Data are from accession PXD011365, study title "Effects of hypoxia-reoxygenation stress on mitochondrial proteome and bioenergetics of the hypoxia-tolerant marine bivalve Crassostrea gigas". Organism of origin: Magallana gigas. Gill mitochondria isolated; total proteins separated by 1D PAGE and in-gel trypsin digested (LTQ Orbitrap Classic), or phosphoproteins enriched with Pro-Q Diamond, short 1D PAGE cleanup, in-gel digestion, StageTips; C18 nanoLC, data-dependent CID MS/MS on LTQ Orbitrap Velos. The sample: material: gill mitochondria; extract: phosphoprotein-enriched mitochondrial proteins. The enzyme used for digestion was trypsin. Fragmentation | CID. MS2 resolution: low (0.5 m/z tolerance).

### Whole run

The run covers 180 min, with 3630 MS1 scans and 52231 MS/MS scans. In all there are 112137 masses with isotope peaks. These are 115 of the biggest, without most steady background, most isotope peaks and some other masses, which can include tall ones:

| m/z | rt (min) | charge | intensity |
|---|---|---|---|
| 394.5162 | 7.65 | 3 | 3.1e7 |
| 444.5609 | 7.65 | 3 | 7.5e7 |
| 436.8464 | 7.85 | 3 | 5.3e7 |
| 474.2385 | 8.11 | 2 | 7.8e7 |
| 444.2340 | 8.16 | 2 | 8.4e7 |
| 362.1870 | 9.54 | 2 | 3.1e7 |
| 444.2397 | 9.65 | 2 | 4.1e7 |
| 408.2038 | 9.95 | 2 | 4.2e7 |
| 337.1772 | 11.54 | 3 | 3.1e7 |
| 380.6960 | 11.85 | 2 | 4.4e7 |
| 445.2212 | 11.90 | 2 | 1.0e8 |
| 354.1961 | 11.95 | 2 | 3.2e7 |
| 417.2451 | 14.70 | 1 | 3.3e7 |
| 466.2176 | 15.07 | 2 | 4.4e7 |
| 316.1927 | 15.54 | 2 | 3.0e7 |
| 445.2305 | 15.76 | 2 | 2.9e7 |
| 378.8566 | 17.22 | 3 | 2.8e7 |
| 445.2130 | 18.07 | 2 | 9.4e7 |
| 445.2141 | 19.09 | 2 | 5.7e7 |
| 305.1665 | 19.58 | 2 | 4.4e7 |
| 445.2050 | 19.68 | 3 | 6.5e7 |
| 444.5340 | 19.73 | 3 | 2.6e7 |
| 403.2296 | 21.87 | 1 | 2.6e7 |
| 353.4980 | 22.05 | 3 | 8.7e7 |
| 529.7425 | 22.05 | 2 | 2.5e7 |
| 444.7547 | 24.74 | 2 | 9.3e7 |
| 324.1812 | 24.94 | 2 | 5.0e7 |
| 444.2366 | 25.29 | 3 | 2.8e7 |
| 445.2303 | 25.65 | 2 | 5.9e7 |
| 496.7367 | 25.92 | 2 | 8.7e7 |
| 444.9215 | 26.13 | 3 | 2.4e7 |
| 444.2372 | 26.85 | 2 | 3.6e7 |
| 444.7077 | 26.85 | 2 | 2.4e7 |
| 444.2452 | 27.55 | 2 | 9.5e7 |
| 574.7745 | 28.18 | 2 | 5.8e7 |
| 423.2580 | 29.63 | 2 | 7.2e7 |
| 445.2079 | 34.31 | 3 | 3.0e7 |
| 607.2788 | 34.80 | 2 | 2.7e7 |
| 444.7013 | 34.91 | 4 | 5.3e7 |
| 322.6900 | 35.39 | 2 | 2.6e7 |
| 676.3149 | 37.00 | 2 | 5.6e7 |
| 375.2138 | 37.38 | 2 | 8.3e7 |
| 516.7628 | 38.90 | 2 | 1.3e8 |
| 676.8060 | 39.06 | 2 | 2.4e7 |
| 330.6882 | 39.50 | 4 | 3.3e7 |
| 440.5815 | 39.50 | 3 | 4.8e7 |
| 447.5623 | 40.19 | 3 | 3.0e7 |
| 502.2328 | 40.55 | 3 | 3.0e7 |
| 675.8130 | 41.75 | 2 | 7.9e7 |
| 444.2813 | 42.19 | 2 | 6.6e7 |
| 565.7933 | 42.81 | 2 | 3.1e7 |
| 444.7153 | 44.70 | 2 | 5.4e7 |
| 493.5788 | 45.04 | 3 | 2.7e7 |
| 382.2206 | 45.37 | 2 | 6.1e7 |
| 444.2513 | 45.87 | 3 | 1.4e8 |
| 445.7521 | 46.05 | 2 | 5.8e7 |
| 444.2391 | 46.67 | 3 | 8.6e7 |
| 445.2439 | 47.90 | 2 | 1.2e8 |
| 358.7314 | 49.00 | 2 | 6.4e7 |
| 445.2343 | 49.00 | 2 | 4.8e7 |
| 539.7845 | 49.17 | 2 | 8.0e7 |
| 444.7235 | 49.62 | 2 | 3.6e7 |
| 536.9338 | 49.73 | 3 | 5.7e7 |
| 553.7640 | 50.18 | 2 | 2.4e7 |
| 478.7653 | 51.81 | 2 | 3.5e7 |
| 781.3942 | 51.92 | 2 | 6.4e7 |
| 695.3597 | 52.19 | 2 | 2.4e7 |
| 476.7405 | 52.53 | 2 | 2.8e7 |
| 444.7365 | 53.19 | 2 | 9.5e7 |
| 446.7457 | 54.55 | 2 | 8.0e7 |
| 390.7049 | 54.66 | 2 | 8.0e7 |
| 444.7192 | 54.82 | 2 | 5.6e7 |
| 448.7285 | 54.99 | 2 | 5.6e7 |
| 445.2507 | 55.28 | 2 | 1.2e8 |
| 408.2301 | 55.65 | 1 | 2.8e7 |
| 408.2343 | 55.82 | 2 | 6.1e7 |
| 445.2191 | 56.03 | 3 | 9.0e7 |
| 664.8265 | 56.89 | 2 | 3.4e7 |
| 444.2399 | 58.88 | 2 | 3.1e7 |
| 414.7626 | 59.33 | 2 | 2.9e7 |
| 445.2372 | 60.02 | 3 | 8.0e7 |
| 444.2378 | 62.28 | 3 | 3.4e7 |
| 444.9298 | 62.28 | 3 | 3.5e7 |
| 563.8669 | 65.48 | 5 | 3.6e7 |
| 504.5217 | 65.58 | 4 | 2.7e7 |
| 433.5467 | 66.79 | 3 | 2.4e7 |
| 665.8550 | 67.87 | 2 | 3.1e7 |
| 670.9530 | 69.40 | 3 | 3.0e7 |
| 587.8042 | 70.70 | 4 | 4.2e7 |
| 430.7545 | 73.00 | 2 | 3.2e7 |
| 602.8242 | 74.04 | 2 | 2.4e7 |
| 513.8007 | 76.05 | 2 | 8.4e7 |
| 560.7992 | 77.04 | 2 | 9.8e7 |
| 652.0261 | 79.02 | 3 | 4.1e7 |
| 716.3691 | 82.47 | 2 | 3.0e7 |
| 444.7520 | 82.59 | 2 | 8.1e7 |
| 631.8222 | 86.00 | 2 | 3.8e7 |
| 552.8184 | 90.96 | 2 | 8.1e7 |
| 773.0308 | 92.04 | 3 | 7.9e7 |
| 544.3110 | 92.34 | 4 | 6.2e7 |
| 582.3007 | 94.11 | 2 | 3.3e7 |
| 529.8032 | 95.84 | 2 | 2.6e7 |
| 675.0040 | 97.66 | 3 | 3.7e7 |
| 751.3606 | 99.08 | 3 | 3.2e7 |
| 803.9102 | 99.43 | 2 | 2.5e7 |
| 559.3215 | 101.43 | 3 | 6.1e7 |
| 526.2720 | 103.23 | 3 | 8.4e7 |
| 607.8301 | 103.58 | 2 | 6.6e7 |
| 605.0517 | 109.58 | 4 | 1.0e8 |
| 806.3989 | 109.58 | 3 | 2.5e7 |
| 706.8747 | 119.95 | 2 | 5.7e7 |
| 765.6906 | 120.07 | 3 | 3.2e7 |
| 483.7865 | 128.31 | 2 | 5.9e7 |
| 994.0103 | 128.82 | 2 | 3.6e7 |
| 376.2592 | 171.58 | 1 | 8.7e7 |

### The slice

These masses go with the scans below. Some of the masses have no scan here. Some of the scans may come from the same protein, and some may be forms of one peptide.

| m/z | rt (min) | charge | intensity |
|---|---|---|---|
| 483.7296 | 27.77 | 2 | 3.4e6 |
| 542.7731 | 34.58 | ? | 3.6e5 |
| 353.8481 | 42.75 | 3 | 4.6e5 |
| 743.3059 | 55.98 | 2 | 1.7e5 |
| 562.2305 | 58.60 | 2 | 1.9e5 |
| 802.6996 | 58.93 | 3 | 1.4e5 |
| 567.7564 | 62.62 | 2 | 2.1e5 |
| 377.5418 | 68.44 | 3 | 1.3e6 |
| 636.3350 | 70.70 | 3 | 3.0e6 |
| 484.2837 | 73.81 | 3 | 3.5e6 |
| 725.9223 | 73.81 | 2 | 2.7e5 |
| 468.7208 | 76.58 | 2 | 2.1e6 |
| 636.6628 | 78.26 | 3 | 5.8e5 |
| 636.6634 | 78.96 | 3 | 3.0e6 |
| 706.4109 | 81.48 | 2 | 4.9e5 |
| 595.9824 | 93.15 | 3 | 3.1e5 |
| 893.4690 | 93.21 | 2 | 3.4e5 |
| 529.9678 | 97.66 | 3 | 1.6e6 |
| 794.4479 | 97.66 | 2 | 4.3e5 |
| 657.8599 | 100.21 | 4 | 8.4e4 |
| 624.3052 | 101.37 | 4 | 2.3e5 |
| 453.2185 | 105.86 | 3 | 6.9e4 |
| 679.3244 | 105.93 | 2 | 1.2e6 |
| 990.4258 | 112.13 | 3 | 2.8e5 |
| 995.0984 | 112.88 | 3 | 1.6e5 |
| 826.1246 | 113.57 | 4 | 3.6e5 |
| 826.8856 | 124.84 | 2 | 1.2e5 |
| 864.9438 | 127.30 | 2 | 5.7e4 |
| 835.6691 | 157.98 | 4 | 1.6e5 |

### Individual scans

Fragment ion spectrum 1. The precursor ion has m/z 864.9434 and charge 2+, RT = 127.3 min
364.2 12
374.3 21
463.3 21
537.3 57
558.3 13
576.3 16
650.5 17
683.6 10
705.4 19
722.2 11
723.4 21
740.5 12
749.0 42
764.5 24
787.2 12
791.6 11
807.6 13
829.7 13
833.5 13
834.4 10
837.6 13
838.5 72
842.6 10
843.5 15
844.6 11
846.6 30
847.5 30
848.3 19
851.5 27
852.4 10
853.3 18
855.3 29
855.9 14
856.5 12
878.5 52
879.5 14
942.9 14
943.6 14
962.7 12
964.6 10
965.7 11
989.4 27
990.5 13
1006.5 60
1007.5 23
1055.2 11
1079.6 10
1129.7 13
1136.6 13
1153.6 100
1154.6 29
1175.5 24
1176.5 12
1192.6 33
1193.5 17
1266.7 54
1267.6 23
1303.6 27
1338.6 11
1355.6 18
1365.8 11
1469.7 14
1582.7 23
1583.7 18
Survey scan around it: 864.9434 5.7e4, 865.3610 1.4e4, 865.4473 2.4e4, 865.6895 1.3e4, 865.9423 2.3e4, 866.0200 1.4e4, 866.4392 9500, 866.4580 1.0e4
Proposed sequence: TMMVLFQNNIYNLK
Estimated confidence: 99%
Matched peaks: 1153.6 (y9), 1006.5 (y8), 537.3 (y4), 1266.7 (y10), 878.5 (y7), 749.0 (y12^2), 1192.6 (b10), 1154.6 (y9 13C), 851.5 (b7), 764.5 (y6), 1175.5 (b10-17), 1007.5 (y8 13C), 1582.7 (b13), 1267.6 (y10 13C), 723.4 (b6), 463.3 (b4), 374.3 (y3), 705.4 (b6-18), 1583.7 (b13 13C), 1355.6 (b11), 650.5 (y5), 1193.5 (b10 13C), 576.3 (b5), 1469.7 (b12), 879.5 (y7 13C), 855.9 (precursor-18^2), 1136.6 (y9-17), 558.3 (b5-18), 833.5 (b7-18), 1176.5 (b10-17 13C), 364.2 (b3), 1365.8 (y11), 1338.6 (b11-17), 1079.6 (b9), 852.4 (b7 13C), 683.6 (y11^2)

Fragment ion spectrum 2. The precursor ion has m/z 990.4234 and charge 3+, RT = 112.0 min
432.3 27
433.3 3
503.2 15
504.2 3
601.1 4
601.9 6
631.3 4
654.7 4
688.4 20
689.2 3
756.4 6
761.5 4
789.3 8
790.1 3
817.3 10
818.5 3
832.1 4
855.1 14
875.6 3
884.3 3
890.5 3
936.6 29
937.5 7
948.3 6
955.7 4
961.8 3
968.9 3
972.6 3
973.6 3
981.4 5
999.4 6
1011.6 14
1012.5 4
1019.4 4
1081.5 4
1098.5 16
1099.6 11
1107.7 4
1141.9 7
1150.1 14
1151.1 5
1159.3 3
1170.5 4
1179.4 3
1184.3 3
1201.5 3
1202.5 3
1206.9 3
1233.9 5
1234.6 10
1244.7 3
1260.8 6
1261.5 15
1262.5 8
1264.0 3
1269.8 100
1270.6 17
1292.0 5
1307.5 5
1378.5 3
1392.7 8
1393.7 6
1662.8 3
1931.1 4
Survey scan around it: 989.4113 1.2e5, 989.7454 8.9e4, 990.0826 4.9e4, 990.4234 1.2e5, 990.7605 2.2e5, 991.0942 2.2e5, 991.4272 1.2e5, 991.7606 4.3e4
Proposed sequence: AGIQGDDVNEVYMGNVC[Carbamidomethyl]QAMEGQAPC[Carbamidomethyl]R
Estimated confidence: 99%
Matched peaks: 1269.8 (b24^2), 936.6 (y16^2), 432.3 (y3), 688.4 (y6), 1098.5 (b11), 503.2 (y4), 1261.5 (b12), 1011.6 (b19^2), 855.1 (y15^2), 1099.6 (b11 13C), 817.3 (y7), 1392.7 (b13), 789.3 (y14^2), 1262.5 (b12 13C), 756.4 (b8), 948.3 (y8), 999.4 (b10), 1393.7 (b13 13C), 1307.5 (y11), 981.4 (b10-18), 631.3 (y5), 1107.7 (y19^2), 1081.5 (b11-17), 1019.4 (y9), 504.2 (y4 13C), 1662.8 (b16), 818.5 (y7 13C), 433.3 (y3 13C), 689.2 (y6 13C)

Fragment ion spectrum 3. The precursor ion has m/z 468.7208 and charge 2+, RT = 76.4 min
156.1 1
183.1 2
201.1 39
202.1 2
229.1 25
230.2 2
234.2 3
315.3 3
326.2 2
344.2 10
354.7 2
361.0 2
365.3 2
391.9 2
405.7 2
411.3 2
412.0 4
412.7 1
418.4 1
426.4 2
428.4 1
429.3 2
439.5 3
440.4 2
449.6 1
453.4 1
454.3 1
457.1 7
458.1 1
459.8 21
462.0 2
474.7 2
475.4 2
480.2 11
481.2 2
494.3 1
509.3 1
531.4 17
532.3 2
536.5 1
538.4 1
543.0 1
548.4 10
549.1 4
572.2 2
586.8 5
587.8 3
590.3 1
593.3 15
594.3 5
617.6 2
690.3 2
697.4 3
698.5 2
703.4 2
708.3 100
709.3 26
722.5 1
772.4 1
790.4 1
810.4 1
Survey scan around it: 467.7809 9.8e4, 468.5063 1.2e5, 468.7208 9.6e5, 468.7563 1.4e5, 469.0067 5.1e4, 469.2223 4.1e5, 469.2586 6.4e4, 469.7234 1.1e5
Proposed sequence: DLDLDMSK
Estimated confidence: 99%
Matched peaks: 708.3 (y6), 201.1 (a2), 709.3 (y6 13C), 229.1 (b2), 459.8 (precursor-18^2), 593.3 (y5), 480.2 (y4), 344.2 (b3), 457.1 (b4), 594.3 (y5 13C), 234.2 (y2), 481.2 (y4 13C), 354.7 (y6^2), 411.3 (y7^2), 365.3 (y3), 326.2 (b3-18), 458.1 (b4 13C)

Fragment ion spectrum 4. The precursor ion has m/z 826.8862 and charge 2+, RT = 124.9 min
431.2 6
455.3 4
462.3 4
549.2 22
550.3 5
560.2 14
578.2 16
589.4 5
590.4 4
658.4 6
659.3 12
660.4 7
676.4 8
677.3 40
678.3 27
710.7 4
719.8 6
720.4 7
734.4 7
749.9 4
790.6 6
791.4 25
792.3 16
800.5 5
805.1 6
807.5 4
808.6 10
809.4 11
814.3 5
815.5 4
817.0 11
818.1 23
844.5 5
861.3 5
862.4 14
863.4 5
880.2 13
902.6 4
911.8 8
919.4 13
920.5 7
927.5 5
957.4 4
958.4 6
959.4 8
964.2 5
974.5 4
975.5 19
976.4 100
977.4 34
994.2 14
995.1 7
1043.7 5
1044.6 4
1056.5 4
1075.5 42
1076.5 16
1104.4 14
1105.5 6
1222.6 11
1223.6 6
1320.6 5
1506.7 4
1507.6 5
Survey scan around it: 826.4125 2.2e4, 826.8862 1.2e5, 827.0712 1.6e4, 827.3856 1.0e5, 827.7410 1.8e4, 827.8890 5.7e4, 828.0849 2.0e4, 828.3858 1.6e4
Proposed sequence: DVDTFVGQLESEGEK
Estimated confidence: 99%
Matched peaks: 976.4 (y9), 1075.5 (y10), 677.3 (b6), 977.4 (y9 13C), 678.3 (y6), 791.4 (y7), 818.1 (precursor-18^2), 549.2 (y5), 975.5 (b9), 578.2 (b5), 1076.5 (y10 13C), 792.3 (y7 13C), 560.2 (b5-18), 862.4 (b8), 1104.4 (b10), 919.4 (y8), 659.3 (b6-18), 1222.6 (y11), 959.4 (y9-17), 734.4 (b7), 920.5 (y8 13C), 431.2 (b4), 1105.5 (b10 13C), 1223.6 (y11 13C), 863.4 (b8 13C), 1320.6 (b12), 1507.6 (b14 13C), 844.5 (b8-18), 1506.7 (b14), 957.4 (b9-18), 462.3 (y4)

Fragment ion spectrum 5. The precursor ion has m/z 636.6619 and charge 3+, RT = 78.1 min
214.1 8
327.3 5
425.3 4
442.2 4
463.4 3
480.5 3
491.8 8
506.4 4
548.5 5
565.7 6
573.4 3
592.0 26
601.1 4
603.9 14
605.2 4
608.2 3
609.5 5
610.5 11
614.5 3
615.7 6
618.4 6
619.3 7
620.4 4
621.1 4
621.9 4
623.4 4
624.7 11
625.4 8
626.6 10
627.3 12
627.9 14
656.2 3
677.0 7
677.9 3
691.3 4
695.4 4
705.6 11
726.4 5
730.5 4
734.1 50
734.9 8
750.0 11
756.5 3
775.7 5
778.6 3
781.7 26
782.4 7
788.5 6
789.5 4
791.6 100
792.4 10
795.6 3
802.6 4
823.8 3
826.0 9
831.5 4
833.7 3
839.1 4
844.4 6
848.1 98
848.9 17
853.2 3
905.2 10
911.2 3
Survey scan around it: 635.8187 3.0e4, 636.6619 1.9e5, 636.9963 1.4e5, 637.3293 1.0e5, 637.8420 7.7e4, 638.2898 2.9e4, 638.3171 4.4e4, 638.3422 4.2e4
Proposed sequence: VNIN[Deamidated]GGAVSIGHPIGMSGAR
Estimated confidence: 98%
Matched peaks: 791.6 (y17^2), 848.1 (y18^2), 734.1 (y16^2), 592.0 (y12^2), 603.9 (y19^3), 627.3 (b7), 705.6 (y15^2), 905.2 (y19^2), 214.1 (b2), 491.8 (y10^2), 677.0 (y14^2), 788.5 (y8), 548.5 (y11^2), 327.3 (b3), 726.4 (b8), 691.3 (y7), 442.2 (b4), 789.5 (y8 13C)

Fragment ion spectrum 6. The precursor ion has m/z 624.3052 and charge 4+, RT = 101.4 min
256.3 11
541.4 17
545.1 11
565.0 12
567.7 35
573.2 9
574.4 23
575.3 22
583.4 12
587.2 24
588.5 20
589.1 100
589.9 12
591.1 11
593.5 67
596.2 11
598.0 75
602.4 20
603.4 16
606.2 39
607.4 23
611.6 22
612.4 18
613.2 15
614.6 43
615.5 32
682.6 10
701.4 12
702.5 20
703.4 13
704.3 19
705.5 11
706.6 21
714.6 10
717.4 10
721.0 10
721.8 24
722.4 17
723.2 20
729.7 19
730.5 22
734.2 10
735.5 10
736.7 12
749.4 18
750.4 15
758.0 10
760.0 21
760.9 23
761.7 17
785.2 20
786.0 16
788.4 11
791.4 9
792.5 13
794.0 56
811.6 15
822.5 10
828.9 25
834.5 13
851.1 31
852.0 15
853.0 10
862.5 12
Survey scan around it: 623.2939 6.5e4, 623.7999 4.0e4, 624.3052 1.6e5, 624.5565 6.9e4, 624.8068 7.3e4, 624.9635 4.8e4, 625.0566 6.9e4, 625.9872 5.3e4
Proposed sequence: no reliable match

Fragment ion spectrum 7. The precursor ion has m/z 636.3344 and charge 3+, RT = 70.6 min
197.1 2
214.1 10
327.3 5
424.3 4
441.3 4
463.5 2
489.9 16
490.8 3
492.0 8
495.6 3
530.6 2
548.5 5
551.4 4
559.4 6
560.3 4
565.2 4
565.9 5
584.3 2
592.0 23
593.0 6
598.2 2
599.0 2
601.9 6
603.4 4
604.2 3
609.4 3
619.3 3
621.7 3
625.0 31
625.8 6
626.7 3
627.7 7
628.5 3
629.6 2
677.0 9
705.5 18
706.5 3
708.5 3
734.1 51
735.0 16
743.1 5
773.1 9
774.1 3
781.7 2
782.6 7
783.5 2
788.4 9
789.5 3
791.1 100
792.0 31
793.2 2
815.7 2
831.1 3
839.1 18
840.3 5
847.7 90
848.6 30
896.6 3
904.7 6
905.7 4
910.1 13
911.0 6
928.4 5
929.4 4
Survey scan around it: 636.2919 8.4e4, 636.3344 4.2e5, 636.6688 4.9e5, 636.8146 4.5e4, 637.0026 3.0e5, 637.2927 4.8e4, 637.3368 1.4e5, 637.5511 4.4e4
Compared with scan 5, the neutral mass is about 0.98 Da lighter. The peaks in common include that scan's y8, y11^2, y12^2, y14^2, y15^2, y16^2, y17^2 and y18^2.
Proposed sequence: VNINGGAVSIGHPIGMSGAR
Estimated confidence: 99%
Matched peaks: 791.1 (y17^2), 847.7 (y18^2), 734.1 (y16^2), 592.0 (y12^2), 705.5 (y15^2), 489.9 (y16^3), 214.1 (b2), 788.4 (y8), 677.0 (y14^2), 327.3 (b3), 548.5 (y11^2), 441.3 (b4), 789.5 (y8 13C), 197.1 (b2-17)

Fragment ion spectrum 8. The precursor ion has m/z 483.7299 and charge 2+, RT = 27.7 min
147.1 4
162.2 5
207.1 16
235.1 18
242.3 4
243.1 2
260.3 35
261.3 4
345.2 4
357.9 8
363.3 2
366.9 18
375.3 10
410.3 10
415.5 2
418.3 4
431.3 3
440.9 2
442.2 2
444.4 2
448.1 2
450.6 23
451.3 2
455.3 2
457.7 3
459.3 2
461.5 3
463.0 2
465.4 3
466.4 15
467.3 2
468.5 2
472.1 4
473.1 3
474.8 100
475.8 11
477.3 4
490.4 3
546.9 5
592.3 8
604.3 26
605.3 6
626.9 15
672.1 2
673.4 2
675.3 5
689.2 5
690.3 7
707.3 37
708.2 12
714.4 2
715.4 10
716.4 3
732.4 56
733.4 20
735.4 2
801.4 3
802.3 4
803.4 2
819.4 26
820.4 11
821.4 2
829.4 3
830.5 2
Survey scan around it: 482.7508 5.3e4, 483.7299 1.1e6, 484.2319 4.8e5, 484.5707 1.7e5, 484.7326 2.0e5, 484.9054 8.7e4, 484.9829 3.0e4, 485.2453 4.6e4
Proposed sequence: FSQNDDLK
Estimated confidence: 99%
Matched peaks: 474.8 (precursor-18^2), 732.4 (y6), 707.3 (b6), 260.3 (y2), 819.4 (y7), 604.3 (y5), 733.4 (y6 13C), 235.1 (b2), 366.9 (y6^2), 207.1 (a2), 708.2 (b6 13C), 820.4 (b7), 715.4 (y6-17), 410.3 (y7^2), 375.3 (y3), 357.9 (y6-18^2), 592.3 (b5), 690.3 (b6-17), 605.3 (y5 13C), 345.2 (b3-18), 477.3 (b4), 242.3 (y2-18), 147.1 (y1), 716.4 (y6-17 13C), 801.4 (y7-18), 490.4 (y4), 714.4 (y6-18), 363.3 (b3), 821.4 (b7 13C)

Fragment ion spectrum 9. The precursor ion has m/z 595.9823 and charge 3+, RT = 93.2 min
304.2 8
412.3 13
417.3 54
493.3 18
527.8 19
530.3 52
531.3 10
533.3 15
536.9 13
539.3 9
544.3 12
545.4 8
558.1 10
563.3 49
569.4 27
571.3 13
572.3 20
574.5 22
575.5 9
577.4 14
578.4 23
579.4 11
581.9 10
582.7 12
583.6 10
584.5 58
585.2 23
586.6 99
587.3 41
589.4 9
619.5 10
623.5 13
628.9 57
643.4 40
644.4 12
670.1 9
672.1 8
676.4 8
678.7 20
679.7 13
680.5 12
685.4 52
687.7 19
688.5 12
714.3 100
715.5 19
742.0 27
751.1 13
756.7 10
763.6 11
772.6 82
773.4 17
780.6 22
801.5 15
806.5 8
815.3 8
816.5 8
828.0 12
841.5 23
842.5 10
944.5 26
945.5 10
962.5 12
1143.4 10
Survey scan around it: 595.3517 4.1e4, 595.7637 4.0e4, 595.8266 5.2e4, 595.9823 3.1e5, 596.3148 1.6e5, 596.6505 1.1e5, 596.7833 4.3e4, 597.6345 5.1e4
Proposed sequence: GLAGIC[Carbamidomethyl]NGGGGASAILIER
Estimated confidence: 99%
Matched peaks: 714.3 (y6), 772.6 (y16^2), 628.9 (b15^2), 417.3 (y3), 530.3 (y4), 685.4 (b16^2), 563.3 (b14-18^2), 643.4 (y5), 742.0 (b17^2), 572.3 (b6), 527.8 (b13-18^2), 715.5 (y6 13C), 493.3 (b12^2), 801.5 (y7), 536.9 (b13^2), 412.3 (b5), 644.4 (y5 13C), 1143.4 (b14), 531.3 (y4 13C), 806.5 (b18^2), 304.2 (y2)

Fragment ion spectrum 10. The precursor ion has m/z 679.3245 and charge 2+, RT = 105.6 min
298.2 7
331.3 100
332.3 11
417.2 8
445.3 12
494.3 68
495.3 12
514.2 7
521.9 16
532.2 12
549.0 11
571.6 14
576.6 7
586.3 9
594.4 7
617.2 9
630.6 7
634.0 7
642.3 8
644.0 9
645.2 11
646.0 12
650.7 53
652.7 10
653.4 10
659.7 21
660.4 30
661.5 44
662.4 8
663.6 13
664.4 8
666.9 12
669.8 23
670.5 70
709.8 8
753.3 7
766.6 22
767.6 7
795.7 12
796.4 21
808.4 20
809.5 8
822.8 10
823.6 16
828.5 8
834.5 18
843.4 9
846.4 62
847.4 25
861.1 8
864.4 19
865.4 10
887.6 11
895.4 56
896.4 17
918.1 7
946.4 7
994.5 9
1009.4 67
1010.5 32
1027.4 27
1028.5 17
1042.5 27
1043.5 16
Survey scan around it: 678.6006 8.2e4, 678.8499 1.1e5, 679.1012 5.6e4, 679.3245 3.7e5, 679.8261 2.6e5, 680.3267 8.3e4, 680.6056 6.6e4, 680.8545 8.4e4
Proposed sequence: ESVFSQWYPSK
Estimated confidence: 99%
Matched peaks: 331.3 (y3), 670.5 (precursor-18^2), 494.3 (y4), 1009.4 (b8-18), 846.4 (b7-18), 895.4 (y7), 1010.5 (b8-18 13C), 1042.5 (y8), 1027.4 (b8), 808.4 (y6), 864.4 (b7), 896.4 (y7 13C), 1028.5 (b8 13C), 1043.5 (y8 13C), 521.9 (y8^2), 495.3 (y4 13C), 445.3 (b4-18), 532.2 (b5-18), 865.4 (b7 13C), 809.5 (y6 13C), 298.2 (b3-18)

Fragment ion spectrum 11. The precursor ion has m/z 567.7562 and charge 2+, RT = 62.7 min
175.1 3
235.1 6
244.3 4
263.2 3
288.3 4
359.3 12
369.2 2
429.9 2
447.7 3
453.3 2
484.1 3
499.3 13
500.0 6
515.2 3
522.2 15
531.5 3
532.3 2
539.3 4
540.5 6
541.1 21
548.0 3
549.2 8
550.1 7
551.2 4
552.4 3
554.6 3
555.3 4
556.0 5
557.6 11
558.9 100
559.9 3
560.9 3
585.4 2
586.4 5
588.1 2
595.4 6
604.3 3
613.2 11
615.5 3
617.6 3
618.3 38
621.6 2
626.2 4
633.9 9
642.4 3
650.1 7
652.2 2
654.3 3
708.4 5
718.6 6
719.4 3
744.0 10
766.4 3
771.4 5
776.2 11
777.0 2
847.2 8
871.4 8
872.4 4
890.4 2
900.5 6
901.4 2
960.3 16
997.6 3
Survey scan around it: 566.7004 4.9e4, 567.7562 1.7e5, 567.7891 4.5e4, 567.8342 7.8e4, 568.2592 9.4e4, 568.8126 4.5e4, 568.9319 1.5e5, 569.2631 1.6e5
Proposed sequence: [Gln->pyro-Glu]-QEQDEYAIR
Estimated confidence: 99%
Matched peaks: 558.9 (precursor-18^2), 960.3 (b8), 522.2 (y4), 359.3 (y3), 776.2 (b6), 613.2 (b5), 847.2 (b7), 288.3 (y2), 766.4 (y6), 175.1 (y1), 484.1 (b4), 369.2 (b3)

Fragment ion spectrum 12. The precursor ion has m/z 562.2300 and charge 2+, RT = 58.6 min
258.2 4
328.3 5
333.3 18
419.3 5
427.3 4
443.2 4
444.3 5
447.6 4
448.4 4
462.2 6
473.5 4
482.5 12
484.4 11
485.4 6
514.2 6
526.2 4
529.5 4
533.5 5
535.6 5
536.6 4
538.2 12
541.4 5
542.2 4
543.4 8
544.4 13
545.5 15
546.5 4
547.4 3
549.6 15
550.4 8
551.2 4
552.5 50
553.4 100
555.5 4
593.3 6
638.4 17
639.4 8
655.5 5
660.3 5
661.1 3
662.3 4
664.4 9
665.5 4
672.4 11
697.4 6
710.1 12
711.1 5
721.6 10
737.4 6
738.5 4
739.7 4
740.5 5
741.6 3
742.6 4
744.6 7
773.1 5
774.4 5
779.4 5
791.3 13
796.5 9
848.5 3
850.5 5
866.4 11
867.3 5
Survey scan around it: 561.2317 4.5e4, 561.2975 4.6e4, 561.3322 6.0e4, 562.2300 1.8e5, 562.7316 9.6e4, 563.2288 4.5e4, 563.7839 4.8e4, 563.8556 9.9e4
Proposed sequence: C[Carbamidomethyl]PSDAMEWK
Estimated confidence: 99%
Matched peaks: 553.4 (precursor-18^2), 333.3 (y2), 791.3 (b7), 482.5 (y8^2), 866.4 (y7), 664.4 (y5), 593.3 (y4), 462.2 (y3), 779.4 (y6), 444.3 (y3-18), 867.3 (y7 13C), 258.2 (b2), 665.5 (y5 13C), 662.3 (b6), 848.5 (y7-18)

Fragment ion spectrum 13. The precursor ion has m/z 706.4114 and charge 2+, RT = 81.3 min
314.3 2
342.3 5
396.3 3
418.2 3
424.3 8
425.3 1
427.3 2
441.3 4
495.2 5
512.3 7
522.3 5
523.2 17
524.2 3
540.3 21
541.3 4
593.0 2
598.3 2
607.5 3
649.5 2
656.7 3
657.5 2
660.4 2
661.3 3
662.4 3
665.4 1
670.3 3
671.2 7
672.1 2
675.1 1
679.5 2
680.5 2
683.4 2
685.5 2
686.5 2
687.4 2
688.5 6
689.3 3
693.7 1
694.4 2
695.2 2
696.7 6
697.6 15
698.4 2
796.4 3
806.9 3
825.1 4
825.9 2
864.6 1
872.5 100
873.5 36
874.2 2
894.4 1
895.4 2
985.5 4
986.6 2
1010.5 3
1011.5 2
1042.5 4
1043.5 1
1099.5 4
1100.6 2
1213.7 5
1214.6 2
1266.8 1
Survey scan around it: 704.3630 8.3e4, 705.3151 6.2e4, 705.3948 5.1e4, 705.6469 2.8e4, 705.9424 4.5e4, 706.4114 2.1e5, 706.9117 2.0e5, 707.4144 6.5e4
Proposed sequence: VVNGGIPETTALLK
Estimated confidence: 90%
Matched peaks: 872.5 (y8), 873.5 (y8 13C), 540.3 (b6), 523.2 (b6-17), 697.6 (precursor-18^2), 512.3 (a6), 342.3 (a4), 522.3 (b6-18), 1213.7 (y12), 1099.5 (y11), 985.5 (y9), 541.3 (b6 13C), 1042.5 (y10), 524.2 (b6-17 13C), 607.5 (y12^2), 1100.6 (y11 13C), 1214.6 (y12 13C), 986.6 (y9 13C), 1043.5 (y10 13C)

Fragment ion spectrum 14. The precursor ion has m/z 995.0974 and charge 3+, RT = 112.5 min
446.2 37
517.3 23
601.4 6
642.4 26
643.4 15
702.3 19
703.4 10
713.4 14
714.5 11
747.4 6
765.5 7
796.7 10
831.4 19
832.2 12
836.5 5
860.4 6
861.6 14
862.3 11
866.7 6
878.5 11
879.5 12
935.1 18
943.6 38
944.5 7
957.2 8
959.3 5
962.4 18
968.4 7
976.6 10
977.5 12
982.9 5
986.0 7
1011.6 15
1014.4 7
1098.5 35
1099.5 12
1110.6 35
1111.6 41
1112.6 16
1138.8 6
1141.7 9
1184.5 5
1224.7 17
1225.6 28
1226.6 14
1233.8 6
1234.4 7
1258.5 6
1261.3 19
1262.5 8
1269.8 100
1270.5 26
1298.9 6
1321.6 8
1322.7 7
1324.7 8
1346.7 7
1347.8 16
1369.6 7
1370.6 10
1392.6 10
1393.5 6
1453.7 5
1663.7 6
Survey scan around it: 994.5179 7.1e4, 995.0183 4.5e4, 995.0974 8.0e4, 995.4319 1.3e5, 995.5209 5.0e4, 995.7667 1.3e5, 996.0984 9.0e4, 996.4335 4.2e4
Proposed sequence: AGIQGDDVNEVYMGNVC[Carbamidomethyl]QAMEGQAPC[Carbamidomethyl]R[Methyl]
Estimated confidence: 40%
Matched peaks: 1269.8 (b24^2), 943.6 (y16^2), 446.2 (y3), 1098.5 (b11), 1270.5 (y22-17^2 or y22-18^2), 517.3 (y4), 831.4 (y7), 702.3 (y6), 962.4 (y8), 1011.6 (b19^2), 1099.5 (b11 13C), 832.2 (y7 13C), 862.3 (y15^2), 703.4 (y6 13C), 1392.6 (b13), 796.7 (y14^2), 1141.7 (b21^2), 1321.6 (y11), 1322.7 (y11 13C), 1393.5 (b13 13C)

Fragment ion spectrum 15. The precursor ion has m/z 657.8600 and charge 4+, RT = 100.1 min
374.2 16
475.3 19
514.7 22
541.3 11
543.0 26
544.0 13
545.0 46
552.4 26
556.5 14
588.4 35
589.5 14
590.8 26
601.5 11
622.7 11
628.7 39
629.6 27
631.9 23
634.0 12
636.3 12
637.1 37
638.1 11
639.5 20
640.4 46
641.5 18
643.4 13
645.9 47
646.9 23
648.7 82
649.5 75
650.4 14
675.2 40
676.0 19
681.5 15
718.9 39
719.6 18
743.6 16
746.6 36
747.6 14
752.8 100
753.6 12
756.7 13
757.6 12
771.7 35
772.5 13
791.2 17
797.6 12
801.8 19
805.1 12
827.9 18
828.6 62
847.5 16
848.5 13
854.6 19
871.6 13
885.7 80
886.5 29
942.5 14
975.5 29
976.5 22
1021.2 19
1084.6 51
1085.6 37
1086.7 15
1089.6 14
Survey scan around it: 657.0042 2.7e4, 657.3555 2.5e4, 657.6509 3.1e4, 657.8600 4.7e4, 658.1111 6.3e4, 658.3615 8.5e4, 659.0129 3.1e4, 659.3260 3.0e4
Proposed sequence: GAGPKPTPKPPGGGGPMGIDLSAITNIK
Estimated confidence: 90%
Matched peaks: 752.8 (b25^3), 885.7 (b20^2), 718.9 (b24^3), 628.7 (b15^2 or b21^3), 746.6 (y7), 771.7 (b18^2), 588.4 (y5), 1021.2 (b23^2), 475.3 (y4), 827.9 (b19^2), 374.2 (y3), 747.6 (y7 13C), 589.5 (y5 13C)

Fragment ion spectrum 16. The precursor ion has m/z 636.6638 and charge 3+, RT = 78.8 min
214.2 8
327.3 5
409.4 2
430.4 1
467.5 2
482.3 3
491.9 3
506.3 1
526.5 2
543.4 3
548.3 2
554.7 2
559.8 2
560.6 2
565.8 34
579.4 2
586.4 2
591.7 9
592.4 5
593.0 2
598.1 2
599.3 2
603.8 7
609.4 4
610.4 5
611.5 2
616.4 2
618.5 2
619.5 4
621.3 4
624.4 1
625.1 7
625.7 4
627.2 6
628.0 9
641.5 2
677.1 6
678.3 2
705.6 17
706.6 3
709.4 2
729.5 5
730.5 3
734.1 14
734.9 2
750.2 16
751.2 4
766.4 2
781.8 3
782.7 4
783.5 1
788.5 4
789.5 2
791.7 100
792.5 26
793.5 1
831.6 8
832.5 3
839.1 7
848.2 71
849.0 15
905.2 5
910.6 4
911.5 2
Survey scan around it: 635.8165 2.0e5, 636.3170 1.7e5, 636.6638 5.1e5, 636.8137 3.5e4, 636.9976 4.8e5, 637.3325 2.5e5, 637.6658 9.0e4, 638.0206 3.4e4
The same precursor as scan 5. Recurring here: scan 5's y10^2, y12^2, y14^2, y15^2, y16^2, y17^2, y18^2 and y19^2.
Proposed sequence: VNIN[Deamidated]GGAVSIGHPIGMSGAR
Estimated confidence: 95%
Matched peaks: 791.7 (y17^2), 848.2 (y18^2), 565.8 (y18^3), 705.6 (y15^2), 734.1 (y16^2), 591.7 (y12^2), 214.2 (b2), 627.2 (b7), 677.1 (y14^2), 905.2 (y19^2), 610.4 (b7-17), 327.3 (b3), 788.5 (y8), 491.9 (y10^2), 482.3 (b5-17), 709.4 (b8-17), 611.5 (b7-17 13C), 789.5 (y8 13C)

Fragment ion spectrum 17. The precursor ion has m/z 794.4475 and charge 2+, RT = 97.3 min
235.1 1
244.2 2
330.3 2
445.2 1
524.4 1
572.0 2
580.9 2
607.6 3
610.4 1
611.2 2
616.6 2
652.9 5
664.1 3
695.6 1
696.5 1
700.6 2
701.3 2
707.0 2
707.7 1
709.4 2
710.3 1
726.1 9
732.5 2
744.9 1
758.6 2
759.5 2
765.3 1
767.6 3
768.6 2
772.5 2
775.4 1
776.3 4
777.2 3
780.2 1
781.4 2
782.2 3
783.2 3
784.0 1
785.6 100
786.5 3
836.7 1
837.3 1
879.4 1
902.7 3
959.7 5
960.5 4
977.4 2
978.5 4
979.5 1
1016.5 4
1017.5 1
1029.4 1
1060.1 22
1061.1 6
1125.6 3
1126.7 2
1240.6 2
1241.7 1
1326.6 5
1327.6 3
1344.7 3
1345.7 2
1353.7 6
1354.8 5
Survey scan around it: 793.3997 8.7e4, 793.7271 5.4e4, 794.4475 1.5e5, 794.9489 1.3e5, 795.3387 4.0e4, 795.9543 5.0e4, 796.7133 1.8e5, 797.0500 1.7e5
Proposed sequence: HPIDFPTAPALAIPK
Estimated confidence: 99%
Matched peaks: 785.6 (precursor-18^2), 726.1 (y14^2), 1353.7 (y13), 1326.6 (b13-18), 1354.8 (y13 13C), 978.5 (y10), 1327.6 (b13-18 13C), 1344.7 (b13), 1125.6 (y11), 1345.7 (b13 13C), 1240.6 (y12), 1126.7 (y11 13C), 1241.7 (y12 13C), 979.5 (y10 13C)

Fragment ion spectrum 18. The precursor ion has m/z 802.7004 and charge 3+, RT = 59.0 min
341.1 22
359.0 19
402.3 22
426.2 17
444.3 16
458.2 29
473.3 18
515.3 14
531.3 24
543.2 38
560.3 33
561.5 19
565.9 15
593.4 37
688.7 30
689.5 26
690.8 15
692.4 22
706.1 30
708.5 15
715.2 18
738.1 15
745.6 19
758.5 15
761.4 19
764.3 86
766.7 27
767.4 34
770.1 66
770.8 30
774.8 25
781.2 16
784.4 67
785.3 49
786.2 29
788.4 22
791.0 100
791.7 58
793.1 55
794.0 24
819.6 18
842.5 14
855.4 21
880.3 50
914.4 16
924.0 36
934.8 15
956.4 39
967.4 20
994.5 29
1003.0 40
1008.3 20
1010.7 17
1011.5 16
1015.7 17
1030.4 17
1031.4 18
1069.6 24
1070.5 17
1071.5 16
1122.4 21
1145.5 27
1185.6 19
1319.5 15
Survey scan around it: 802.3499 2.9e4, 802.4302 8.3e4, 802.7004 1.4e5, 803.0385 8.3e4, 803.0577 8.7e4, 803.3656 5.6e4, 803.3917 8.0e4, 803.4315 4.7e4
Proposed sequence: VSSKPEDDLVDVNQC[Propionamide]NTNSDR
Estimated confidence: 40%
Matched peaks: 764.3 (b14^2), 770.1 (y20^3), 880.3 (y7), 1003.0 (y17^2), 593.4 (b11^2), 774.8 (y13^2), 402.3 (b4), 1122.4 (y9), 1008.3 (y8), 1185.6 (b11), 1015.7 (b18^2)

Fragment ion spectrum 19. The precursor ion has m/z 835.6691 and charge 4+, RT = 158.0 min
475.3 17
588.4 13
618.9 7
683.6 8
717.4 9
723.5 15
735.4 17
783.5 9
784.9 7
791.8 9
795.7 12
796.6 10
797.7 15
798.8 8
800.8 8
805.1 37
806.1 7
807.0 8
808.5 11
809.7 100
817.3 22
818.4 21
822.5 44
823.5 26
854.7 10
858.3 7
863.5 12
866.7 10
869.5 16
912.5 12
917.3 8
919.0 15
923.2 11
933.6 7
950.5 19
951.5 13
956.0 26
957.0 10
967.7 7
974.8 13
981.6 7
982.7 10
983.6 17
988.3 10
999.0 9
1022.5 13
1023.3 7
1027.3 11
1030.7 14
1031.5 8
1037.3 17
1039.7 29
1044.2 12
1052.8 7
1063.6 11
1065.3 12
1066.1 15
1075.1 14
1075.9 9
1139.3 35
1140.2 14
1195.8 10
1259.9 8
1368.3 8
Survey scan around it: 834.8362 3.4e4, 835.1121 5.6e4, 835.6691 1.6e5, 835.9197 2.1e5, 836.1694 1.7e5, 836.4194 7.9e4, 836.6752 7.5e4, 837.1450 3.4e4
Proposed sequence: ELAENAMHNLLENEVEQIAQLQSFIEAQK
Estimated confidence: 99%
Matched peaks: 822.5 (y7), 805.1 (b14^2), 1139.3 (b20^2), 1039.7 (b18^2), 823.5 (y7 13C), 817.3 (y14^2), 950.5 (y8), 735.4 (y6), 475.3 (y4), 1066.1 (b19-18^2), 919.0 (b16^2), 1030.7 (b18-18^2), 1075.1 (b19^2), 588.4 (y5), 951.5 (y8 13C), 1063.6 (y9), 988.3 (y17^2), 866.7 (y15^2), 1195.8 (b21^2), 854.7 (b15^2), 717.4 (y6-18), 1259.9 (b22^2), 683.6 (b12^2), 1052.8 (y18^2), 618.9 (b11^2), 933.6 (y8-17)

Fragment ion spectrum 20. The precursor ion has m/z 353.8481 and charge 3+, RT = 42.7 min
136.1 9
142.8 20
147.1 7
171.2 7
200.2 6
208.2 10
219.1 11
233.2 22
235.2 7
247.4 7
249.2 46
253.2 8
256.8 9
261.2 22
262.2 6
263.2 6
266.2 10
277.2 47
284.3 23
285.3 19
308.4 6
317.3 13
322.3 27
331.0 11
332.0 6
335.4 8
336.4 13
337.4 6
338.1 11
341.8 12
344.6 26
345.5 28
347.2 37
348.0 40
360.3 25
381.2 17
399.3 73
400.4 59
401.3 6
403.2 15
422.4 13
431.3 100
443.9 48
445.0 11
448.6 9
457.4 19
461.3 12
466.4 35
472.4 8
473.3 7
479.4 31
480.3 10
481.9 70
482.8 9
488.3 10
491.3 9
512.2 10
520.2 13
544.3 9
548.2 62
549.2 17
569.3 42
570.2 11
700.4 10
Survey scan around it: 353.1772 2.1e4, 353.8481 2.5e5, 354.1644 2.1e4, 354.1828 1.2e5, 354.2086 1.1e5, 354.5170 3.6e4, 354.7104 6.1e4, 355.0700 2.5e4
Proposed sequence: PYVMGIDHK
Estimated confidence: 99%
Matched peaks: 399.3 (y3), 481.9 (y8^2), 548.2 (b5), 569.3 (y5), 348.0 (precursor-18^3), 360.3 (b3), 284.3 (y2), 233.2 (a2), 261.2 (b2), 142.8 (y2^2), 457.4 (b8^2), 381.2 (y3-18), 549.2 (b5 13C), 570.2 (y5 13C), 700.4 (y6), 491.3 (b4), 136.1 (imm. Y), 256.8 (y4^2), 147.1 (y1), 200.2 (y3^2)

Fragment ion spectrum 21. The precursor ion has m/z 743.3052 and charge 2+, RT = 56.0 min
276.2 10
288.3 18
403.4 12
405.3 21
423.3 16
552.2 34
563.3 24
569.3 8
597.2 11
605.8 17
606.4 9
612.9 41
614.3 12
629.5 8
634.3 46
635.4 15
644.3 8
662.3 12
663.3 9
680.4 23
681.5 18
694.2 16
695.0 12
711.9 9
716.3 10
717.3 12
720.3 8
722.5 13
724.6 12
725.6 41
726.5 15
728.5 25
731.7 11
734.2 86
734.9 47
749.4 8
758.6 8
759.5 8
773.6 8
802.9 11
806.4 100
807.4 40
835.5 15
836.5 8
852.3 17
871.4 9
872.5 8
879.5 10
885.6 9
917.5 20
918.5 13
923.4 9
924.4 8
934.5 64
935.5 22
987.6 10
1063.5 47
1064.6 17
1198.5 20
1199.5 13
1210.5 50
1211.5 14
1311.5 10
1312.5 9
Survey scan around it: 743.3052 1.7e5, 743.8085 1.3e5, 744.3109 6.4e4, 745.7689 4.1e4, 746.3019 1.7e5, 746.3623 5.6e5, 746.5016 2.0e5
Proposed sequence: C[Propionamide]TFEQGDAC[Carbamidomethyl]DLR
Estimated confidence: 70%
Matched peaks: 806.4 (y7), 734.2 (precursor-18^2), 934.5 (y8), 1210.5 (y10), 1063.5 (y9), 634.3 (y5), 807.4 (y7 13C), 552.2 (b4), 563.3 (y4), 680.4 (b5), 935.5 (y8 13C), 405.3 (b3-18), 1198.5 (b10), 288.3 (y2), 1064.6 (y9 13C), 852.3 (b7), 605.8 (y10^2), 423.3 (b3), 635.4 (y5 13C), 1211.5 (y10 13C), 1199.5 (b10 13C), 662.3 (b5-18), 403.4 (y3), 276.2 (b2), 1311.5 (b11 or y11), 923.4 (b8), 720.3 (b6-17), 749.4 (y6)

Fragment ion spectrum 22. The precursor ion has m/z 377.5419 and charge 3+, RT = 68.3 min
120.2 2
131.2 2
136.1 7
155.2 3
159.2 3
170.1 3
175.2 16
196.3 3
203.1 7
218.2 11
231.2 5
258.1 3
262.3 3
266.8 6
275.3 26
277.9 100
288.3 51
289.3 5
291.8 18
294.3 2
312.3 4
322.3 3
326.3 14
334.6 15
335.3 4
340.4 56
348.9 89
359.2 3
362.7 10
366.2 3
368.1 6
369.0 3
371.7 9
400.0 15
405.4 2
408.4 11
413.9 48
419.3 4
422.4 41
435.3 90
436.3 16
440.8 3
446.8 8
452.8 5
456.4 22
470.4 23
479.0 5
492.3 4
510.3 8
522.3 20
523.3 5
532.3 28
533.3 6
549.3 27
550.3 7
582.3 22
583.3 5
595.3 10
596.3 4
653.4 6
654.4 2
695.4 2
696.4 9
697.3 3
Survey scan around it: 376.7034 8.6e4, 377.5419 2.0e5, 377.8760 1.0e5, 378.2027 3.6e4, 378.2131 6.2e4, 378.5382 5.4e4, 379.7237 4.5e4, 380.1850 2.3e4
Proposed sequence: LHAPYNFLR
Estimated confidence: 99%
Matched peaks: 435.3 (y3), 348.9 (b6^2), 288.3 (y2), 422.4 (b7^2), 532.3 (y4-17), 549.3 (y4), 275.3 (y4^2), 582.3 (b5), 291.8 (b5^2), 175.2 (y1), 436.3 (y3 13C), 218.2 (y3^2), 696.4 (b6), 371.7 (precursor-18^3), 136.1 (imm. Y), 550.3 (y4 13C), 533.3 (y4-17 13C), 583.3 (b5 13C), 419.3 (b4), 322.3 (b3), 440.8 (y7^2), 697.3 (b6 13C), 120.2 (imm. F), 294.3 (a3), 405.4 (y6^2)

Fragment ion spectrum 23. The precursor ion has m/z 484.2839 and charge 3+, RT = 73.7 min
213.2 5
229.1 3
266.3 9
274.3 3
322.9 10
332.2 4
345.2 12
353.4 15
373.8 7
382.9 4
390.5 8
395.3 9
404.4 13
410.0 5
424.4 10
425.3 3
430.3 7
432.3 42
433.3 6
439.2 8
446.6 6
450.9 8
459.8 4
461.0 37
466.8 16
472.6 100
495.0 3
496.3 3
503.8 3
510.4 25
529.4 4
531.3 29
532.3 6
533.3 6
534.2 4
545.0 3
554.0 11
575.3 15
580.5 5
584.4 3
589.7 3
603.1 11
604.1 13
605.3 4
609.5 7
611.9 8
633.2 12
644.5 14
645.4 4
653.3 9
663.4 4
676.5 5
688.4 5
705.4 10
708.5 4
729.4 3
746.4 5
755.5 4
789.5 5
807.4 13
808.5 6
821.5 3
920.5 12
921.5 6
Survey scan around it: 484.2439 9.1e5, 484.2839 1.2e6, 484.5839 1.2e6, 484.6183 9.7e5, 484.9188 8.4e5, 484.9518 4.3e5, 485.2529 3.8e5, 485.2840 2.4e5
Proposed sequence: VSGLHDVVIVSAVR
Estimated confidence: 99%
Matched peaks: 432.3 (y4), 461.0 (b9^2), 531.3 (y5), 510.4 (b10^2), 644.5 (y6), 807.4 (b8), 404.4 (b8^2), 633.2 (y12^2), 345.2 (y3), 920.5 (b9), 554.0 (b11^2), 322.9 (y6^2), 266.3 (y5^2), 395.3 (b8-18^2), 532.3 (y5 13C), 921.5 (b9 13C), 808.5 (b8 13C), 433.3 (y4 13C), 789.5 (b8-18), 676.5 (y13^2), 645.4 (y6 13C), 708.5 (b7), 274.3 (y2)

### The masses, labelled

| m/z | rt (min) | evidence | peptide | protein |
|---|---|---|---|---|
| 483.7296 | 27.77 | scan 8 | FSQNDDLK | NADAR domain-containing protein (A0A8W8JEP3) |
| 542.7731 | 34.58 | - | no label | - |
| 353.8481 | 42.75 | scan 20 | PYVMGIDHK | Methyltransferase type 11 domain-containing protein (K1PB87) |
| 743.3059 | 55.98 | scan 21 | C[Propionamide]TFEQGDAC[Carbamidomethyl]DLR (uncertain) | Methyltransferase type 11 domain-containing protein (K1PB87), if the peptide is right |
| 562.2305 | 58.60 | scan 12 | C[Carbamidomethyl]PSDAMEWK | NADAR domain-containing protein (A0A8W8JEP3) |
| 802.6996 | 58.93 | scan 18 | VSSKPEDDLVDVNQC[Propionamide]NTNSDR (only a guess) | Cytoplasmic FMR1-interacting protein (K1PWQ9), if the peptide is right |
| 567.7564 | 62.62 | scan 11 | [Gln->pyro-Glu]-QEQDEYAIR | acetyl-CoA C-acetyltransferase (A0A8W8J328) |
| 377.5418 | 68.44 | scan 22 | LHAPYNFLR | Methyltransferase type 11 domain-containing protein (K1PB87) |
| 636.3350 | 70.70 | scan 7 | VNINGGAVSIGHPIGMSGAR | acetyl-CoA C-acetyltransferase (A0A8W8J328) |
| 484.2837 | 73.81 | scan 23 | VSGLHDVVIVSAVR | acetyl-CoA C-acetyltransferase (A0A8W8J328) |
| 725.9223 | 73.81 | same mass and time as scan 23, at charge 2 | VSGLHDVVIVSAVR | acetyl-CoA C-acetyltransferase (A0A8W8J328) |
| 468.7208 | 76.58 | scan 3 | DLDLDMSK | acetyl-CoA C-acetyltransferase (A0A8W8J328) |
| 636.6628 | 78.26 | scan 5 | VNIN[Deamidated]GGAVSIGHPIGMSGAR | acetyl-CoA C-acetyltransferase (A0A8W8J328) |
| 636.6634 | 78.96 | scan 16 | VNIN[Deamidated]GGAVSIGHPIGMSGAR | acetyl-CoA C-acetyltransferase (A0A8W8J328) |
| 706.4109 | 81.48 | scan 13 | VVNGGIPETTALLK | Aldehyde dehydrogenase (A0A8W8NDN7) |
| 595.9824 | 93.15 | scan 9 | GLAGIC[Carbamidomethyl]NGGGGASAILIER | acetyl-CoA C-acetyltransferase (A0A8W8J328) |
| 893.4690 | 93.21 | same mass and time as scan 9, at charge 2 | GLAGIC[Carbamidomethyl]NGGGGASAILIER | acetyl-CoA C-acetyltransferase (A0A8W8J328) |
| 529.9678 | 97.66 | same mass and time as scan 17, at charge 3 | HPIDFPTAPALAIPK | acetyl-CoA C-acetyltransferase (A0A8W8J328) |
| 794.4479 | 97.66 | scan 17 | HPIDFPTAPALAIPK | acetyl-CoA C-acetyltransferase (A0A8W8J328) |
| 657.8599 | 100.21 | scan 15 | GAGPKPTPKPPGGGGPMGIDLSAITNIK | B-cell linker protein (K1PH40) |
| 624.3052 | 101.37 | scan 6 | no label | - |
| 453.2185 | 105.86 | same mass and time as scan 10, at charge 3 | ESVFSQWYPSK | NADAR domain-containing protein (A0A8W8JEP3) |
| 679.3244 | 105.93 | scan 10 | ESVFSQWYPSK | NADAR domain-containing protein (A0A8W8JEP3) |
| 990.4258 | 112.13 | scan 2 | AGIQGDDVNEVYMGNVC[Carbamidomethyl]QAMEGQAPC[Carbamidomethyl]R | acetyl-CoA C-acetyltransferase (A0A8W8J328) |
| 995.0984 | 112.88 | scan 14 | AGIQGDDVNEVYMGNVC[Carbamidomethyl]QAMEGQAPC[Carbamidomethyl]R[Methyl] (only a guess) | acetyl-CoA C-acetyltransferase (A0A8W8J328), if the peptide is right |
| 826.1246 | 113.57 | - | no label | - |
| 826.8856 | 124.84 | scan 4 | DVDTFVGQLESEGEK | Coatomer subunit delta (K1QLP5) |
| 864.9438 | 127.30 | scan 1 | TMMVLFQNNIYNLK | B-cell linker protein (K1PH40) |
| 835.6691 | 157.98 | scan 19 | ELAENAMHNLLENEVEQIAQLQSFIEAQK | Endophilin-A2 (A0A8W8ICQ7) |

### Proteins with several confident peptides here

- Scans 1 and 15: 2 peptides of B-cell linker protein (CGI_10020933, K1PH40, Magallana gigas). These scans cover residues 396-423 and 787-800 of its 856 residues.
- Scans 2, 3, 5, 7, 9, 11, 16, 17 and 23: 7 peptides of acetyl-CoA C-acetyltransferase (A0A8W8J328, Magallana gigas). These scans cover residues 25-38, 68-94, 198-206, 309-323, 354-381 and 396-414 of its 415 residues. Scan 14 may belong here too.
- Scans 8, 10 and 12: 3 peptides of NADAR domain-containing protein (A0A8W8JEP3, Magallana gigas). These scans cover residues 54-62, 350-360 and 432-439 of its 498 residues.
- Scans 20 and 22: 2 peptides of Methyltransferase type 11 domain-containing protein (CGI_10004678, K1PB87, Magallana gigas). These scans cover residues 2-10 and 200-208 of its 352 residues. Scan 21 may belong here too.